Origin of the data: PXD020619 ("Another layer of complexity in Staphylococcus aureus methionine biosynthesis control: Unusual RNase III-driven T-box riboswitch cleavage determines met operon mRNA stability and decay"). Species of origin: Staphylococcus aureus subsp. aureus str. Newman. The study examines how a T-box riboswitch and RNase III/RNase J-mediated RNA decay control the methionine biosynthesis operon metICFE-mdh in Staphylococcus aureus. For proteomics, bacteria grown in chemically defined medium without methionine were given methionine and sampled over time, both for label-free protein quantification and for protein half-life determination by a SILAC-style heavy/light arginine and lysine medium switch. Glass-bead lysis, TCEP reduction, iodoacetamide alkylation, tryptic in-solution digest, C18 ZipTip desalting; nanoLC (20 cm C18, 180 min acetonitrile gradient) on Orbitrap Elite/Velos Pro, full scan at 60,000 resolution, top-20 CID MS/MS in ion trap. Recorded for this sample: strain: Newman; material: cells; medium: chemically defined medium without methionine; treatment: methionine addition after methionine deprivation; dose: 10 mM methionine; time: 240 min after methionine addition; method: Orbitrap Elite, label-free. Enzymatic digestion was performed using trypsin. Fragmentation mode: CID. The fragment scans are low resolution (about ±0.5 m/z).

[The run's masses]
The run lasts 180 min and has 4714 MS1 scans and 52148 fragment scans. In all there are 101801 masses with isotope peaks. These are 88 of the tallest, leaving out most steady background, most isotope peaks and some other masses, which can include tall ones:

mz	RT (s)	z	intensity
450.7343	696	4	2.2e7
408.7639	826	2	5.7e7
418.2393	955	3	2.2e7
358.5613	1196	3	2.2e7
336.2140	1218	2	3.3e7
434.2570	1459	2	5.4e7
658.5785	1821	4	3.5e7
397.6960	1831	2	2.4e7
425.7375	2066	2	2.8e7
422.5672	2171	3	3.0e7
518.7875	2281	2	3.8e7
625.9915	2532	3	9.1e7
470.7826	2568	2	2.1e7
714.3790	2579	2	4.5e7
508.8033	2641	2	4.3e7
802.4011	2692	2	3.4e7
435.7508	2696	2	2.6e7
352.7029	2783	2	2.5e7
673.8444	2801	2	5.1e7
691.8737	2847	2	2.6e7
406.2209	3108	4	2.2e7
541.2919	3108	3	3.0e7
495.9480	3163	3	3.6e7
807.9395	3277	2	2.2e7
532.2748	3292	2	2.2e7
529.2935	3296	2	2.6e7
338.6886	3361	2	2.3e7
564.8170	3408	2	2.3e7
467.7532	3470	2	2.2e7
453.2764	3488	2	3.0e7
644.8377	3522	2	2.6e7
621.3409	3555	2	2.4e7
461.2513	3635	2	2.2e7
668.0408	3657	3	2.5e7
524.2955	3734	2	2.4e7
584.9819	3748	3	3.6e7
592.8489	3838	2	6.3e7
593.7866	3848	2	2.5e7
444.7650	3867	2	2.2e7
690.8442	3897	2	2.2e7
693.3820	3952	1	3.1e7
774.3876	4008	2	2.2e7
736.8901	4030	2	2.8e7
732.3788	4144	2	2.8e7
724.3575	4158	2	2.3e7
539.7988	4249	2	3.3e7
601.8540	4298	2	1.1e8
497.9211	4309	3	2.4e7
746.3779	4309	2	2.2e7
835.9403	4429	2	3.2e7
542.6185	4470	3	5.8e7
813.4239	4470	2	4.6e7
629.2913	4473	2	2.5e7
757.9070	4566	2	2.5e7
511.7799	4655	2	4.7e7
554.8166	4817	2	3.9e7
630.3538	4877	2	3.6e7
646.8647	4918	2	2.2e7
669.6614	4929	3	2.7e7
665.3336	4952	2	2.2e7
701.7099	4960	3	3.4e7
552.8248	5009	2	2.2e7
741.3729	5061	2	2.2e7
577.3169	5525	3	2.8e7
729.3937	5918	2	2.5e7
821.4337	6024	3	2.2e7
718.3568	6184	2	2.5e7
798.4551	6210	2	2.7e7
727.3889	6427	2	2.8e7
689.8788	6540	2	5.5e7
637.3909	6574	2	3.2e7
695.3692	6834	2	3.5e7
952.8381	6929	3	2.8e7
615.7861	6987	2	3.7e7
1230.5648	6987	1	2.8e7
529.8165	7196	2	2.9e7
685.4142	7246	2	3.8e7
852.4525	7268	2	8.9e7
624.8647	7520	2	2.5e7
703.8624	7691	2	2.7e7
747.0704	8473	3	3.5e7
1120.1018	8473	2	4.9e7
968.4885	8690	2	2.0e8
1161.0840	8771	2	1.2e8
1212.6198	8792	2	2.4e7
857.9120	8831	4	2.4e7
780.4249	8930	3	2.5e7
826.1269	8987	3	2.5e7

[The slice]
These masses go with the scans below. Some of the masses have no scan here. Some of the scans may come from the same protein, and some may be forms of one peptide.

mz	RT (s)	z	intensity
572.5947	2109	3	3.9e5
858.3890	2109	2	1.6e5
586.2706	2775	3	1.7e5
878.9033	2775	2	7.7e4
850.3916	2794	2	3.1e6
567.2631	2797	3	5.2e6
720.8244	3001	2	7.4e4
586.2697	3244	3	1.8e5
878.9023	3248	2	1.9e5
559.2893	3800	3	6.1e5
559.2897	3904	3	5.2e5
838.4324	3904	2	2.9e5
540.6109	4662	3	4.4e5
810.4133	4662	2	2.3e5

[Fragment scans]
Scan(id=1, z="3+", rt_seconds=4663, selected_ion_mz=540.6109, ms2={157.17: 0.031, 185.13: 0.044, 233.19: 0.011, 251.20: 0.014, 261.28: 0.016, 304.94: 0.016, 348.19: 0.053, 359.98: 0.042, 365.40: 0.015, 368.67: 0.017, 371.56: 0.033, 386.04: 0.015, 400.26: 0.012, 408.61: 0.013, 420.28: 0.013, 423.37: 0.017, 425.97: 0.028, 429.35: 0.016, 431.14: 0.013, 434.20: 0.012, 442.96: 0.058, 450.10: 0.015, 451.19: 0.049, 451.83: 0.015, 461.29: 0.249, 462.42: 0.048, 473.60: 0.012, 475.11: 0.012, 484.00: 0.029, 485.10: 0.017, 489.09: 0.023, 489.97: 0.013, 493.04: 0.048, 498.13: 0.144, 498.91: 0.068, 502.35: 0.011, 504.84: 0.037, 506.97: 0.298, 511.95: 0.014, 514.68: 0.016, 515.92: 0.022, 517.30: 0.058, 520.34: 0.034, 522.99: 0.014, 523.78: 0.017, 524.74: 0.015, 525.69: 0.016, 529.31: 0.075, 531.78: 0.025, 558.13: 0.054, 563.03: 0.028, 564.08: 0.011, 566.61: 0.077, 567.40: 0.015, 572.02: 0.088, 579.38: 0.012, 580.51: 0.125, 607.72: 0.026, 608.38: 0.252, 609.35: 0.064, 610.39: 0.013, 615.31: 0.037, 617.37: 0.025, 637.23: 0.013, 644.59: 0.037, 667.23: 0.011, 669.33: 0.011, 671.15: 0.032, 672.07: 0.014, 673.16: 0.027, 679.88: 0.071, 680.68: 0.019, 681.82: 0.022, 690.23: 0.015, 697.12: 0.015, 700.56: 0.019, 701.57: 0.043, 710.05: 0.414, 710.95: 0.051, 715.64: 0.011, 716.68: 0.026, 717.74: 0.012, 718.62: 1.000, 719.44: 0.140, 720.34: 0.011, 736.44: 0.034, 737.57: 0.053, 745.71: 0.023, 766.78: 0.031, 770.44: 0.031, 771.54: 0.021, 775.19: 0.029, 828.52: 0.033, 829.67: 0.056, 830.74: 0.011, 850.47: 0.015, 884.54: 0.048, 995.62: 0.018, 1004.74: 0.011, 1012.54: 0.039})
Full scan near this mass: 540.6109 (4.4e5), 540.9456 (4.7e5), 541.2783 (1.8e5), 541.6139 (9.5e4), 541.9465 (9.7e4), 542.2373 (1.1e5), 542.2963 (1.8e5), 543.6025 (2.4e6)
Marked peaks:
m/z 348.19: y3
m/z 461.29: y4
m/z 608.38: y5
m/z 736.44: y6
m/z 425.97: y7^2+
m/z 718.62: y12^2+
m/z 185.13: b2
m/z 770.44: b7
m/z 884.54: b8
m/z 442.96: b8^2+
m/z 1012.54: b9
m/z 506.97: b9^2+
m/z 580.51: b10^2+
m/z 737.57: b13^2+
m/z 157.17: a2
m/z 462.42: y4 M+1
m/z 609.35: y5 M+1
Likeliest peptide: ALGN[Deamidated]HIYNQFINSK
Assignment confidence: low
Other possibilities: ALGNHIYN[Deamidated]QFINSK - very low
Protein: Glutamine synthetase (glnA, P0A040), if the peptide is right

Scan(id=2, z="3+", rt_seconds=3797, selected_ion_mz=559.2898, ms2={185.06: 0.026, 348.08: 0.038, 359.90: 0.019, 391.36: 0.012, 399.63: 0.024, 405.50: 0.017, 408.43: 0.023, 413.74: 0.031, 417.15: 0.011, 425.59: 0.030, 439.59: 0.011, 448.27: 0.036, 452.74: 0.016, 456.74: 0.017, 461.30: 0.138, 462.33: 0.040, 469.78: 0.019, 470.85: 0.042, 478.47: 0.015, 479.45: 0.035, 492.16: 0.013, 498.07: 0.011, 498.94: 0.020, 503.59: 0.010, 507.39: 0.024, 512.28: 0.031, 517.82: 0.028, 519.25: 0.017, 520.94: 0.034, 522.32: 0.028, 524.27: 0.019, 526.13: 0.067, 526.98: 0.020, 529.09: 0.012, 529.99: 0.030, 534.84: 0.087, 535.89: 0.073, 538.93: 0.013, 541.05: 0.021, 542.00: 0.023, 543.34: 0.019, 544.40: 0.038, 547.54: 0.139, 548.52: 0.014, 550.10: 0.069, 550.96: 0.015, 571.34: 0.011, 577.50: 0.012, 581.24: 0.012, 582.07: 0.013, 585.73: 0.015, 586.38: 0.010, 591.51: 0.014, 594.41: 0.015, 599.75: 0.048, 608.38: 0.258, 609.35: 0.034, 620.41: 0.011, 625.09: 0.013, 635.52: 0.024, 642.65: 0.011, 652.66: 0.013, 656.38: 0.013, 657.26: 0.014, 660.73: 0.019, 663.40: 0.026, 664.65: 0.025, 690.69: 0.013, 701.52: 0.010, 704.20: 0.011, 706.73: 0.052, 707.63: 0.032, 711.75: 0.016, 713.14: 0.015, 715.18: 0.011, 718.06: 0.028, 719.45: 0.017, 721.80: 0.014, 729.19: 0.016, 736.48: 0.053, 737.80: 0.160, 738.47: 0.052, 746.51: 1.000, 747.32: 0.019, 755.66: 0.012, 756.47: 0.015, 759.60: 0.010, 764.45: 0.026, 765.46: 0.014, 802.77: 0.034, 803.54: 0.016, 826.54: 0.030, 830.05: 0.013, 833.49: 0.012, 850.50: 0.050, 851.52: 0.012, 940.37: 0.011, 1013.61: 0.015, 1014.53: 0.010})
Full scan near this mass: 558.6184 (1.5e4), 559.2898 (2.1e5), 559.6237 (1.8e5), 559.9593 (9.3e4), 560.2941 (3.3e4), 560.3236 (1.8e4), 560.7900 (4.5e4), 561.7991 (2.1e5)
Marked peaks:
m/z 461.30: y4
m/z 608.38: y5
m/z 736.48: y6
m/z 850.50: y7
m/z 507.39: y8^2+
m/z 718.06: y11^2+
m/z 746.51: y12^2+
m/z 185.06: b2
m/z 663.40: b6
m/z 826.54: b7
m/z 413.74: b7^2+
m/z 470.85: b8^2+
m/z 534.84: b9^2+
m/z 522.32: a5
m/z 737.80: y12-NH3^2+ or y12-H2O^2+
m/z 462.33: y4 M+1
m/z 609.35: y5 M+1
m/z 851.52: y7 M+1
Likeliest peptide: ALGNH[Carbamidomethyl]IYNQFINSK
Assignment confidence: fairly high
Other possibilities: -
Protein: Glutamine synthetase (glnA, P0A040)

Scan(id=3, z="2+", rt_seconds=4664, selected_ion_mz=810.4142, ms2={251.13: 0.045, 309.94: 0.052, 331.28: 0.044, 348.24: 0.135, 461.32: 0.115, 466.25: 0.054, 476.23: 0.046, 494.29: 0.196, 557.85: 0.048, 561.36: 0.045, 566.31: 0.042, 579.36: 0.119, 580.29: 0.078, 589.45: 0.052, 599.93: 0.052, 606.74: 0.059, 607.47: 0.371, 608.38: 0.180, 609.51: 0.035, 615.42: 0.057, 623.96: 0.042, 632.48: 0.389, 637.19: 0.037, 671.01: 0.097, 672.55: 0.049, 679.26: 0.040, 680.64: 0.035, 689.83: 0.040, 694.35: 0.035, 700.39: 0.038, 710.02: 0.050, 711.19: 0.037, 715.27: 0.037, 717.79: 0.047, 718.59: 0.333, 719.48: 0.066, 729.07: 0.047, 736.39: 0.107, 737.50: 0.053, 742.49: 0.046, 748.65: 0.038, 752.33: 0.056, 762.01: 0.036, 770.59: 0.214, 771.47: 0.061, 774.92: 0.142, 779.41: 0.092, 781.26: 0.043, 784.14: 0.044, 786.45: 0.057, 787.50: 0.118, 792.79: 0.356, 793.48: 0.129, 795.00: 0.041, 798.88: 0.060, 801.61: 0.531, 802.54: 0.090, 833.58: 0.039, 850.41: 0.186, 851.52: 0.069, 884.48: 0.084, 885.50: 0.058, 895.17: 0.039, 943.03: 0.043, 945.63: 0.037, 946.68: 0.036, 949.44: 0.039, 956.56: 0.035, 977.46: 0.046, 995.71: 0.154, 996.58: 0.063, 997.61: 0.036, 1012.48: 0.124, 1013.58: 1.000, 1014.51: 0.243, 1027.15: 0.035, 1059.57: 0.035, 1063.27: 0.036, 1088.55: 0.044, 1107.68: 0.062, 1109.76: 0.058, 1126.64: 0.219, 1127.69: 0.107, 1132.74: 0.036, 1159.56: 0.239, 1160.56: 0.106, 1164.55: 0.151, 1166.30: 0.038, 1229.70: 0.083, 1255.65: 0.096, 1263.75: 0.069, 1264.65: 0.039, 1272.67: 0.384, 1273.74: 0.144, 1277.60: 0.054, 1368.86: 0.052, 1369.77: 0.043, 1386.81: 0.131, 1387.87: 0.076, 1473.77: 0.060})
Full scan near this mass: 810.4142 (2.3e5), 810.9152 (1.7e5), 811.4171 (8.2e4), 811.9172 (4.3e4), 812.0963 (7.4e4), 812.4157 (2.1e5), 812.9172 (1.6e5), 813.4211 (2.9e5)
Compared with scan 2, the neutral mass is about 56.03 Da lighter. Shared peaks include scan 2's y4, y5, y6 and y7. Moved by the same mass, divided by the ion's charge: that scan's b6 to 607.47, y12^2+ to 718.59.
Marked peaks:
m/z 348.24: y3
m/z 461.32: y4
m/z 608.38: y5
m/z 736.39: y6
m/z 850.41: y7
m/z 1013.58: y8
m/z 1126.64: y9
m/z 1263.75: y10
m/z 632.48: y10^2+
m/z 718.59: y12^2+
m/z 774.92: y13^2+
m/z 494.29: b5
m/z 607.47: b6
m/z 884.48: b8
m/z 1012.48: b9
m/z 1159.56: b10
m/z 1272.67: b11
m/z 1386.81: b12
m/z 1473.77: b13
m/z 331.28: y3-NH3
m/z 476.23: b5-H2O
m/z 589.45: b6-H2O
m/z 752.33: b7-H2O
m/z 1255.65: b11-NH3
m/z 466.25: a5
m/z 579.36: a6
m/z 801.61: precursor-H2O^2+
m/z 609.51: y5 M+1
m/z 737.50: y6 M+1
m/z 851.52: y7 M+1
m/z 885.50: b8 M+1
m/z 1014.51: y8 M+1
m/z 1127.69: y9 M+1
m/z 1160.56: b10 M+1
m/z 1264.65: y10 M+1
m/z 1273.74: b11 M+1
m/z 1387.87: b12 M+1
Likeliest peptide: ALGN[Deamidated]HIYNQFINSK
Assignment confidence: high
Other possibilities: -
Protein: Glutamine synthetase (glnA, P0A040)

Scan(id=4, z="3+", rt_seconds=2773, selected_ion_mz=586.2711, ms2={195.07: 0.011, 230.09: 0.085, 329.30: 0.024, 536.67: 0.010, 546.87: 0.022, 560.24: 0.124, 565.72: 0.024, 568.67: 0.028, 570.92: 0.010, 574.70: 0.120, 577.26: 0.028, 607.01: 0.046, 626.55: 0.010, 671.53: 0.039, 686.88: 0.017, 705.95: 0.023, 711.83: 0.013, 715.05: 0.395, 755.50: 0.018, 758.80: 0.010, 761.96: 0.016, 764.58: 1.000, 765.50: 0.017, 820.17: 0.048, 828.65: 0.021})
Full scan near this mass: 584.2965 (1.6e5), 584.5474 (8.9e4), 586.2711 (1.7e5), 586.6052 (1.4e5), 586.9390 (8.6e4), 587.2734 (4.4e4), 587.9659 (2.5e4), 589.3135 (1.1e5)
Marked peaks:
m/z 607.01: y8^2+
m/z 671.53: y9^2+
m/z 715.05: y10^2+
m/z 764.58: y11^2+
m/z 828.65: y12^2+
m/z 230.09: b2
m/z 329.30: b3
m/z 705.95: y10-H2O^2+
Likeliest peptide: TQVSEWERDQYM[Carbamidomethyl]K
Assignment confidence: low
Other possibilities: TQVSEWERDQYMK[Carbamidomethyl] - very low
Protein: Glutamine synthetase (glnA, P0A040), if the peptide is right

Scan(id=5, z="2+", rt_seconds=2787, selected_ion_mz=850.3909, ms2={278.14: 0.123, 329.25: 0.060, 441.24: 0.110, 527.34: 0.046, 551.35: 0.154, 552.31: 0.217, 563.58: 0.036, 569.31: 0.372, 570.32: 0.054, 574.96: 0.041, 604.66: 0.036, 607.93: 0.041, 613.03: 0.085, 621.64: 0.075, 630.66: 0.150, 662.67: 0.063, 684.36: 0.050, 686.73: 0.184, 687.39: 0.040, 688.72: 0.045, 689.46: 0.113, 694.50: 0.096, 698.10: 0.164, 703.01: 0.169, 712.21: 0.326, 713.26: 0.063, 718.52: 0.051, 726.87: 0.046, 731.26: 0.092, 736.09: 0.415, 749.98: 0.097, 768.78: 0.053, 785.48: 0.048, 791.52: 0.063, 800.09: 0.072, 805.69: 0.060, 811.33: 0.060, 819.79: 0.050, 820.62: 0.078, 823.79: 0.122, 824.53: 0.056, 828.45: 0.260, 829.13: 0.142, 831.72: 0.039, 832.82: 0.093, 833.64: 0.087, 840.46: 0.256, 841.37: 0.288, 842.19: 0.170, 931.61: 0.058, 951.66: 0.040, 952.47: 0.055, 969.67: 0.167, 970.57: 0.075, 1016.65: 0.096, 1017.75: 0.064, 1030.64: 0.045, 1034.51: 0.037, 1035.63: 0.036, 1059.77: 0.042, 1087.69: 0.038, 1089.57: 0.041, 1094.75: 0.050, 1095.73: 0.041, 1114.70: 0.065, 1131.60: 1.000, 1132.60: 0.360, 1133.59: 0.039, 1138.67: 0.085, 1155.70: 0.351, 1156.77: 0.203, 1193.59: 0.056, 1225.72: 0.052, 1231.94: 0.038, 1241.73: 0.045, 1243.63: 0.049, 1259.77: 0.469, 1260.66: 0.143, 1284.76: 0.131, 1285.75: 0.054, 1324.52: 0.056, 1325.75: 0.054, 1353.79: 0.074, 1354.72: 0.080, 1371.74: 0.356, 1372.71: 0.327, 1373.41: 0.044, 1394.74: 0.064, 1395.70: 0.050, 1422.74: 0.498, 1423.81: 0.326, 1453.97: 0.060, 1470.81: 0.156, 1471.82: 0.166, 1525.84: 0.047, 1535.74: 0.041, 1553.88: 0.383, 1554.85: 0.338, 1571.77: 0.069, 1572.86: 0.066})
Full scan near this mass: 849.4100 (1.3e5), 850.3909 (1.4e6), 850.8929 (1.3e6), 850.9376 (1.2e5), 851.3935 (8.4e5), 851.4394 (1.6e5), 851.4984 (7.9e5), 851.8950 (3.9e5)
Marked peaks:
m/z 278.14: y2
m/z 441.24: y3
m/z 569.31: y4
m/z 684.36: y5
m/z 840.46: y6
m/z 969.67: y7
m/z 1155.70: y8
m/z 1284.76: y9
m/z 1371.74: y10
m/z 686.73: y10^2+
m/z 1470.81: y11
m/z 736.09: y11^2+
m/z 800.09: y12^2+
m/z 329.25: b3
m/z 731.26: b6
m/z 1016.65: b8
m/z 1131.60: b9
m/z 1259.77: b10
m/z 630.66: b10^2+
m/z 1422.74: b11
m/z 712.21: b11^2+
m/z 1553.88: b12
m/z 551.35: y4-H2O
m/z 552.31: y4-NH3
m/z 951.66: y7-H2O
m/z 952.47: y7-NH3
m/z 1138.67: y8-NH3
m/z 1353.79: y10-H2O
m/z 1354.72: y10-NH3
m/z 527.34: b5-H2O
m/z 1114.70: b9-NH3
m/z 1241.73: b10-H2O
m/z 1535.74: b12-H2O
m/z 1394.74: a11
m/z 1525.84: a12
m/z 841.37: precursor-H2O^2+
m/z 570.32: y4 M+1
m/z 970.57: y7 M+1
m/z 1017.75: b8 M+1
m/z 1132.60: b9 M+1
m/z 1156.77: y8 M+1
m/z 1260.66: b10 M+1
m/z 1285.75: y9 M+1
m/z 1372.71: y10 M+1
m/z 1423.81: b11 M+1
m/z 1471.82: y11 M+1
m/z 1554.85: b12 M+1
Likeliest peptide: TQVSEWERDQYMK
Assignment confidence: high
Other possibilities: -
Protein: Glutamine synthetase (glnA, P0A040)

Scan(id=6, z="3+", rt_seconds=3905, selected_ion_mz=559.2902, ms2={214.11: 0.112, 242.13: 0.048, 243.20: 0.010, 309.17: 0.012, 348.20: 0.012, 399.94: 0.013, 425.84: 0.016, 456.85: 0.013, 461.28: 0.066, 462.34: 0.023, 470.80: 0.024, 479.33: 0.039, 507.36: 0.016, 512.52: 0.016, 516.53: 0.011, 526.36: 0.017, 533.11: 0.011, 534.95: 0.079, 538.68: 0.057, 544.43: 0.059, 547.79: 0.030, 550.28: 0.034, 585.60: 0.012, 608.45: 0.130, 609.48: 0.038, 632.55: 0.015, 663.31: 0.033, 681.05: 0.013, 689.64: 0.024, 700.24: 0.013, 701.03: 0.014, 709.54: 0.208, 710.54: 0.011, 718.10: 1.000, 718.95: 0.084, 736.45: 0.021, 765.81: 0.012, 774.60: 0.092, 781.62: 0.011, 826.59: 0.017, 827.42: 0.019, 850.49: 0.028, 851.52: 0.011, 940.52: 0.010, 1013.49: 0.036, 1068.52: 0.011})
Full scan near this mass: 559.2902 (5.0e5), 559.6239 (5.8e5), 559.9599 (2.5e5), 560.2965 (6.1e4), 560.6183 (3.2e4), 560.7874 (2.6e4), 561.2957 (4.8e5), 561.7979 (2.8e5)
Same precursor as scan 2, but 2 min later. A modification may sit on another residue here, which would move the fragments between the two sites. Shared peaks include scan 2's b6, b8^2+, b9^2+, y4, y6 and y7.
Marked peaks:
m/z 461.28: y4
m/z 736.45: y6
m/z 850.49: y7
m/z 1013.49: y8
m/z 689.64: y11^2+
m/z 718.10: y12^2+
m/z 774.60: y13^2+
m/z 242.13: b2
m/z 550.28: b5
m/z 663.31: b6
m/z 940.52: b8
m/z 470.80: b8^2+
m/z 1068.52: b9
m/z 534.95: b9^2+
m/z 709.54: y12-NH3^2+
m/z 214.11: a2
m/z 608.45: y5 or b10^2+
m/z 462.34: y4 M+1
m/z 851.52: y7 M+1
Likeliest peptide: [Carbamidomethyl]-ALGNHIYNQFINSK
Assignment confidence: fairly high
Other possibilities: -
Protein: Glutamine synthetase (glnA, P0A040)

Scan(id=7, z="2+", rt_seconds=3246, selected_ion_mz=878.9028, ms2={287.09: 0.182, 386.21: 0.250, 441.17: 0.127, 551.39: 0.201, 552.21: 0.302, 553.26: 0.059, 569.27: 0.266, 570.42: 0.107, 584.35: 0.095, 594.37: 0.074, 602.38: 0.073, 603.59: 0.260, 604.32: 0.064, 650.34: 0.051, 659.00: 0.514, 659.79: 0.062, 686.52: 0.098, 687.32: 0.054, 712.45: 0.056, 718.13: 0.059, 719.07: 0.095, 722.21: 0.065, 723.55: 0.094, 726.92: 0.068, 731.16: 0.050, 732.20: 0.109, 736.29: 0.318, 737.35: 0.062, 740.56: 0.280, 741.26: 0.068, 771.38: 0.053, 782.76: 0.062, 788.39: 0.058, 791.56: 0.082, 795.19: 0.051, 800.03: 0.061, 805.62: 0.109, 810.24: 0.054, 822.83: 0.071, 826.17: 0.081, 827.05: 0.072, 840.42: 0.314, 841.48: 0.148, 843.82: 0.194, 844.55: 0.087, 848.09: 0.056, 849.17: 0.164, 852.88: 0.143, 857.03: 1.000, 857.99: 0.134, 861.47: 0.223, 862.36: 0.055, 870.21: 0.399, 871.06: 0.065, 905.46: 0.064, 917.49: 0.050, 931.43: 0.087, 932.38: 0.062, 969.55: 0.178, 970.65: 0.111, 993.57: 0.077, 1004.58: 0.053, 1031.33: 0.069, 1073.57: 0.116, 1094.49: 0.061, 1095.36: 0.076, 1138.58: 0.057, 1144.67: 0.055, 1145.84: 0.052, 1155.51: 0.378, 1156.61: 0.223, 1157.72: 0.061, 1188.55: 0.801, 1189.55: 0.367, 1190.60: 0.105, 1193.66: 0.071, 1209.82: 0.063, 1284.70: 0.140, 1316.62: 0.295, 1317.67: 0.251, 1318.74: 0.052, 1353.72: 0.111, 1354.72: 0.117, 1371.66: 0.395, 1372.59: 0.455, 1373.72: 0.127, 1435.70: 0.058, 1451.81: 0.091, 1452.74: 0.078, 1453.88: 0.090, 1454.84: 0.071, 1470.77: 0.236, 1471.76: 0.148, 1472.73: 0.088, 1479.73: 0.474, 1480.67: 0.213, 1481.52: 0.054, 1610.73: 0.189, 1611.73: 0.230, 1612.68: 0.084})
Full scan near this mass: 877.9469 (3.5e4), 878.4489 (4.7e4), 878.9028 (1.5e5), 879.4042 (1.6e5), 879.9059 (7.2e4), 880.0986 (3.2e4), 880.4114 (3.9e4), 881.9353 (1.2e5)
Against scan 5, this peptide measures about 57.02 Da heavier. Shared peaks include that scan's y7, y8, y9, y10, y10^2+, y11, y11^2+ and y12^2+. Moved by the same mass: scan 5's b3 to 386.21, b6 to 788.39, b8 to 1073.57, b9 to 1188.55, b10 to 1316.62.
Marked peaks:
m/z 441.17: y3
m/z 569.27: y4
m/z 840.42: y6
m/z 969.55: y7
m/z 1155.51: y8
m/z 1284.70: y9
m/z 1371.66: y10
m/z 686.52: y10^2+
m/z 1470.77: y11
m/z 736.29: y11^2+
m/z 800.03: y12^2+
m/z 287.09: b2
m/z 386.21: b3
m/z 602.38: b5
m/z 788.39: b6
m/z 917.49: b7
m/z 1073.57: b8
m/z 1188.55: b9
m/z 1316.62: b10
m/z 659.00: b10^2+
m/z 1479.73: b11
m/z 740.56: b11^2+
m/z 1610.73: b12
m/z 551.39: y4-H2O
m/z 1138.58: y8-NH3
m/z 584.35: b5-H2O
m/z 771.38: b6-NH3
m/z 870.21: precursor-H2O^2+
m/z 570.42: y4 M+1
m/z 841.48: y6 M+1
m/z 970.65: y7 M+1
m/z 1156.61: y8 M+1
m/z 1189.55: b9 M+1
m/z 1317.67: b10 M+1
m/z 1471.76: y11 M+1
m/z 1480.67: b11 M+1
m/z 1611.73: b12 M+1
Likeliest peptide: [Carbamidomethyl]-TQVSEWERDQYMK
Assignment confidence: fairly high
Other possibilities: -
Protein: Glutamine synthetase (glnA, P0A040)

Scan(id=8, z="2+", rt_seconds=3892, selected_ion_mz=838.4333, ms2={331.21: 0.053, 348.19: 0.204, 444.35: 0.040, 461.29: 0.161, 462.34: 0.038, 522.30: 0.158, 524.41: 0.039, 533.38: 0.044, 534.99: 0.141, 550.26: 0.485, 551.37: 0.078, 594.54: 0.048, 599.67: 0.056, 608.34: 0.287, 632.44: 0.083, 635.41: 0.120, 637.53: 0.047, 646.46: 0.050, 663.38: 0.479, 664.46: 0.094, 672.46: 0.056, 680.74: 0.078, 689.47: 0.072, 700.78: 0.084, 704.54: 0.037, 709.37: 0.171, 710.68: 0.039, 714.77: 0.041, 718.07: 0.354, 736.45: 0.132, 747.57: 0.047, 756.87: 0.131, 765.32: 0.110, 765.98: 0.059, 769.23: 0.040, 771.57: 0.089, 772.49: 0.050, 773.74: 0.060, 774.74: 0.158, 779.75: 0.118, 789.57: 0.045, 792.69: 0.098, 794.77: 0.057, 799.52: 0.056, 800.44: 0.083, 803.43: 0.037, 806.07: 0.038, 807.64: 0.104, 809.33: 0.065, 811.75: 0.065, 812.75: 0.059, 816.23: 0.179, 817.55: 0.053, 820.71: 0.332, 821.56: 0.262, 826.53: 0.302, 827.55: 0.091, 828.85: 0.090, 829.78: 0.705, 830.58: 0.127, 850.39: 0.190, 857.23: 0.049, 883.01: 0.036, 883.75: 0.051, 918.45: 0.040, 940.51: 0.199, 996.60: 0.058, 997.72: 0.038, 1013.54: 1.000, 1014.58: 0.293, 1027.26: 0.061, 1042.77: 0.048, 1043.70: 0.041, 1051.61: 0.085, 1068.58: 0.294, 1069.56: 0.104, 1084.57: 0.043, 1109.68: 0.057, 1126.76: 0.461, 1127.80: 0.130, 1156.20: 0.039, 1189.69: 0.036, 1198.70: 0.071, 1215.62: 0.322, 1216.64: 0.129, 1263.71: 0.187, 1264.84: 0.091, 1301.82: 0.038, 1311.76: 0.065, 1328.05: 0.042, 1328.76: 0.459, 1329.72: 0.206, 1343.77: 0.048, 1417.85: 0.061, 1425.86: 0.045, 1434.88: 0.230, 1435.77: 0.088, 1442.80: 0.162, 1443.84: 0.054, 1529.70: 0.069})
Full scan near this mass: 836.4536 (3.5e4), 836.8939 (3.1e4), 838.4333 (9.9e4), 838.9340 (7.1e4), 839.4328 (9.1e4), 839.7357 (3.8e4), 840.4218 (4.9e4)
The same neutral mass as scan 6, at another charge and at about the same time. Recurring here: scan 6's b9, b9^2+, y4, y6, y7, y8, y11^2+ and y12^2+.
Marked peaks:
m/z 348.19: y3
m/z 461.29: y4
m/z 608.34: y5
m/z 736.45: y6
m/z 850.39: y7
m/z 1013.54: y8
m/z 1126.76: y9
m/z 1263.71: y10
m/z 632.44: y10^2+
m/z 689.47: y11^2+
m/z 1434.88: y12
m/z 718.07: y12^2+
m/z 550.26: b5
m/z 663.38: b6
m/z 826.53: b7
m/z 940.51: b8
m/z 1068.58: b9
m/z 534.99: b9^2+
m/z 1215.62: b10
m/z 1328.76: b11
m/z 1442.80: b12
m/z 1529.70: b13
m/z 331.21: y3-NH3
m/z 444.35: y4-NH3
m/z 996.60: y8-NH3
m/z 1109.68: y9-NH3
m/z 533.38: b5-NH3
m/z 646.46: b6-NH3
m/z 1051.61: b9-NH3
m/z 1311.76: b11-NH3
m/z 522.30: a5
m/z 635.41: a6
m/z 829.78: precursor-H2O^2+
m/z 462.34: y4 M+1
m/z 551.37: b5 M+1
m/z 664.46: b6 M+1
m/z 827.55: b7 M+1
m/z 997.72: y8-NH3 M+1
m/z 1014.58: y8 M+1
m/z 1069.56: b9 M+1
m/z 1127.80: y9 M+1
m/z 1216.64: b10 M+1
m/z 1264.84: y10 M+1
m/z 1329.72: b11 M+1
m/z 1435.77: y12 M+1
m/z 1443.84: b12 M+1
Likeliest peptide: [Carbamidomethyl]-ALGNHIYNQFINSK
Assignment confidence: fairly high
Other possibilities: -
Protein: Glutamine synthetase (glnA, P0A040)

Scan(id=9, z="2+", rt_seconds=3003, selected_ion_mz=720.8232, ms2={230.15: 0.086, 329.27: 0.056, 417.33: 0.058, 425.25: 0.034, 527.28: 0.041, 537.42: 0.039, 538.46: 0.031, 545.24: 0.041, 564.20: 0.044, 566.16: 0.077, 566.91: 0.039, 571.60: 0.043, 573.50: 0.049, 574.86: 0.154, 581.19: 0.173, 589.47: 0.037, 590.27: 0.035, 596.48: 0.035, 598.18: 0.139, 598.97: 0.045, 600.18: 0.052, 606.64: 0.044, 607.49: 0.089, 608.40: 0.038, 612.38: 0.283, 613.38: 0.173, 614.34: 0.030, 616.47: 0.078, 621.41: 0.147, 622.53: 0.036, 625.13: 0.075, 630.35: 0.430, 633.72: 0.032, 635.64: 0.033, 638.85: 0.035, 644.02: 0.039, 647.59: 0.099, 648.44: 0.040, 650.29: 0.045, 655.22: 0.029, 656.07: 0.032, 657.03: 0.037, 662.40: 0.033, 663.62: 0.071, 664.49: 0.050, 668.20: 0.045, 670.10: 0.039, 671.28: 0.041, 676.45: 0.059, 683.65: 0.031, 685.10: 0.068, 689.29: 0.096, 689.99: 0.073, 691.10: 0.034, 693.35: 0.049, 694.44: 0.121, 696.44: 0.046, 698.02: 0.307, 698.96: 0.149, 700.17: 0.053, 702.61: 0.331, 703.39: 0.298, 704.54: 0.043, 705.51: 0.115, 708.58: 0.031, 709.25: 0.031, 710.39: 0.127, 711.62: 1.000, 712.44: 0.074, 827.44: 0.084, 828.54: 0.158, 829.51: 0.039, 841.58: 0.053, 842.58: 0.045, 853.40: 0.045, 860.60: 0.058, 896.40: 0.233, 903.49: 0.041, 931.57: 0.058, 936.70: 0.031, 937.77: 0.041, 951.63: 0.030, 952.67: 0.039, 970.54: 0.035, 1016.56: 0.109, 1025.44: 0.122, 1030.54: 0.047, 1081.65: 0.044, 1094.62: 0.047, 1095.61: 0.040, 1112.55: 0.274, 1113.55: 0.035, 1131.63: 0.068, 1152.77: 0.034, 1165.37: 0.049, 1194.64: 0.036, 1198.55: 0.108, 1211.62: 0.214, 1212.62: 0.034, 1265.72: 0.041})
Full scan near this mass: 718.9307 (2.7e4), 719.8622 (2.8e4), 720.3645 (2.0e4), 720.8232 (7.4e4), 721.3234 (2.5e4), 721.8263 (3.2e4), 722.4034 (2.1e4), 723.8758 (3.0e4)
Relative to scan 5, this peptide measures about 259.14 Da lighter. Shared peaks include that scan's b3, b8, b9 and b10^2+. Moved by the same mass: scan 5's y5 to 425.25 (y3 here), y6 to 581.19 (y4 here), y7 to 710.39 (y5 here), y8 to 896.40 (y6 here), y9 to 1025.44 (y7 here).
Marked peaks:
m/z 425.25: y3
m/z 581.19: y4
m/z 710.39: y5
m/z 896.40: y6
m/z 1025.44: y7
m/z 1112.55: y8
m/z 1211.62: y9
m/z 230.15: b2
m/z 329.27: b3
m/z 545.24: b5
m/z 1016.56: b8
m/z 1131.63: b9
m/z 630.35: b10^2+
m/z 693.35: y5-NH3
m/z 1094.62: y8-H2O
m/z 527.28: b5-H2O
m/z 711.62: precursor-H2O^2+
m/z 1095.61: y8-H2O M+1
m/z 1212.62: y9 M+1
Likeliest peptide: TQVSEWERDQY
Assignment confidence: high
Other possibilities: -
Protein: Glutamine synthetase (glnA, P0A040)

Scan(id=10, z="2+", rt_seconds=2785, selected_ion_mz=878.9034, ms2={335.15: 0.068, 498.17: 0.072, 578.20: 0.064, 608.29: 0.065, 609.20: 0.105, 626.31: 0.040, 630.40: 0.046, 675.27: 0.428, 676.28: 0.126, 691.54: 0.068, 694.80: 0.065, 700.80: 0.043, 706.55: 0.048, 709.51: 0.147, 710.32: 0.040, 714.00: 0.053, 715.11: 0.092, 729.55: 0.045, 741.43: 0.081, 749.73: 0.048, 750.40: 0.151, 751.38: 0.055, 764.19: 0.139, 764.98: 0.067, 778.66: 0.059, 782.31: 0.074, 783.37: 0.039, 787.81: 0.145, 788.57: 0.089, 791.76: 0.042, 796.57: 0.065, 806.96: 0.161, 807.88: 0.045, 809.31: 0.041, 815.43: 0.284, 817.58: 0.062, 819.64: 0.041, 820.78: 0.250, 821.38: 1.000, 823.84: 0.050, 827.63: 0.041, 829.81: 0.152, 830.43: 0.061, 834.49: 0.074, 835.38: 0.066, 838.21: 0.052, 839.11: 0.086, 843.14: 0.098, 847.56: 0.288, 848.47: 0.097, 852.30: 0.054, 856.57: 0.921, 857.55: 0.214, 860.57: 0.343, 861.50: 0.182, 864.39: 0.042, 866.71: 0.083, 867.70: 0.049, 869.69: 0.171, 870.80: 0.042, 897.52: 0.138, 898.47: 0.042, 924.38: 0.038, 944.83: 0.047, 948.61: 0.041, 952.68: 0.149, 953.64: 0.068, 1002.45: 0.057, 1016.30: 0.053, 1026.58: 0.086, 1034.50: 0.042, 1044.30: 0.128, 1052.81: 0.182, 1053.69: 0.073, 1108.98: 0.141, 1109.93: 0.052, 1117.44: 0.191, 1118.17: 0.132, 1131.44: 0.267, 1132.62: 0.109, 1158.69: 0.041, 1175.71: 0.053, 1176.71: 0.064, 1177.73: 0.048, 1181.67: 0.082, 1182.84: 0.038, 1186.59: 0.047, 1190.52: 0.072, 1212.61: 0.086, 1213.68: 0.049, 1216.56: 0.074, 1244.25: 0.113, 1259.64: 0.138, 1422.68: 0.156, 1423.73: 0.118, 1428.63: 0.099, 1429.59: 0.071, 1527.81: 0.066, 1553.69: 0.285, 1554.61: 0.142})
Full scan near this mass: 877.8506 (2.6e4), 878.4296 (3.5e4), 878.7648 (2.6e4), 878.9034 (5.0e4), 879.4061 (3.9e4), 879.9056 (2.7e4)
Against scan 5, this peptide measures about 57.03 Da heavier. The peaks in common include scan 5's b9, b10, b11 and b12. Moved by the same mass: scan 5's y2 to 335.15, y3 to 498.17, y4 to 626.31, y5 to 741.43, y6 to 897.52.
Marked peaks:
m/z 335.15: y2
m/z 498.17: y3
m/z 626.31: y4
m/z 741.43: y5
m/z 897.52: y6
m/z 1026.58: y7
m/z 1212.61: y8
m/z 1428.63: y10
m/z 715.11: y10^2+
m/z 1527.81: y11
m/z 860.57: b7
m/z 1131.44: b9
m/z 1259.64: b10
m/z 1422.68: b11
m/z 1553.69: b12
m/z 608.29: y4-H2O
m/z 861.50: b7 M+1
m/z 898.47: y6 M+1
m/z 1132.62: b9 M+1
m/z 1213.68: y8 M+1
m/z 1423.73: b11 M+1
m/z 1429.59: y10 M+1
m/z 1554.61: b12 M+1
Likeliest peptide: TQVSEWERDQYMK[Carbamidomethyl]
Assignment confidence: low
Other possibilities: TQVSEWERDQYM[Carbamidomethyl]K - very low
Protein: Glutamine synthetase (glnA, P0A040), if the peptide is right

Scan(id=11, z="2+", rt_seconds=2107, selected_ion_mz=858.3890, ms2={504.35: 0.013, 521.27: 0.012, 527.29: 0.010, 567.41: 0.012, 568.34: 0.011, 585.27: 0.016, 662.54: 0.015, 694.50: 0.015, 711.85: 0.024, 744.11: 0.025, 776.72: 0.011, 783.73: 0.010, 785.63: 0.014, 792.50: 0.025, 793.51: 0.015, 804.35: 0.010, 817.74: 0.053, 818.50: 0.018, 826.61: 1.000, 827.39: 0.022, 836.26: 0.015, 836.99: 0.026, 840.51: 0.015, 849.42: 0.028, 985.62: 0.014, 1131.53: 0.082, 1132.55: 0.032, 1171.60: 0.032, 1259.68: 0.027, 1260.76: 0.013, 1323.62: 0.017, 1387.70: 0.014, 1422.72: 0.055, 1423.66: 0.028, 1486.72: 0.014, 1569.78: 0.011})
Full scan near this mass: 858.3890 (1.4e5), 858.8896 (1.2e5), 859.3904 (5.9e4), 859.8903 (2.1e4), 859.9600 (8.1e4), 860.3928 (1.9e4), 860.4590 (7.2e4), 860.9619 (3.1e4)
Compared with scan 5, this peptide measures about 16.00 Da heavier. Recurring here: scan 5's b9, b10, b11 and b11^2+. Moved by the same mass, divided by the ion's charge: scan 5's b12 to 1569.78, y8 to 1171.60, y11^2+ to 744.11.
Marked peaks:
m/z 1171.60: y8
m/z 744.11: y11^2+
m/z 1131.53: b9
m/z 1259.68: b10
m/z 1422.72: b11
m/z 711.85: b11^2+
m/z 1569.78: b12
m/z 849.42: precursor-H2O^2+
m/z 1132.55: b9 M+1
m/z 1260.76: b10 M+1
m/z 1423.66: b11 M+1
Likeliest peptide: TQVSEWERDQYM[Oxidation]K
Assignment confidence: high
Other possibilities: -
Protein: Glutamine synthetase (glnA, P0A040)

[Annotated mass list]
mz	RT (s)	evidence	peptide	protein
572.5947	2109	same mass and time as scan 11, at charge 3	TQVSEWERDQYM[Oxidation]K	glnA
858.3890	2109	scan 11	TQVSEWERDQYM[Oxidation]K	glnA
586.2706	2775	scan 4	TQVSEWERDQYM[Carbamidomethyl]K (uncertain)	glnA, if the peptide is right
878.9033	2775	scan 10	TQVSEWERDQYMK[Carbamidomethyl] (uncertain)	glnA, if the peptide is right
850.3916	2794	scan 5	TQVSEWERDQYMK	glnA
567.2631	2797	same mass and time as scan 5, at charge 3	TQVSEWERDQYMK	glnA
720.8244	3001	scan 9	TQVSEWERDQY	glnA
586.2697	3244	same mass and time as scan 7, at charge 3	[Carbamidomethyl]-TQVSEWERDQYMK	glnA
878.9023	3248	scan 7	[Carbamidomethyl]-TQVSEWERDQYMK	glnA
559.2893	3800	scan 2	ALGNH[Carbamidomethyl]IYNQFINSK	glnA
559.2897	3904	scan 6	[Carbamidomethyl]-ALGNHIYNQFINSK	glnA
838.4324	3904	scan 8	[Carbamidomethyl]-ALGNHIYNQFINSK	glnA
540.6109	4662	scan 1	ALGN[Deamidated]HIYNQFINSK (only a guess)	glnA, if the peptide is right
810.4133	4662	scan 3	ALGN[Deamidated]HIYNQFINSK	glnA

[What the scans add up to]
- Scans 2, 3, 5, 6, 7, 8, 9 and 11: 3 peptides of Glutamine synthetase (glnA, P0A040). These scans cover residues 410-423 and 432-444 of its 446 residues. Scans 1, 4 and 10 may belong here too.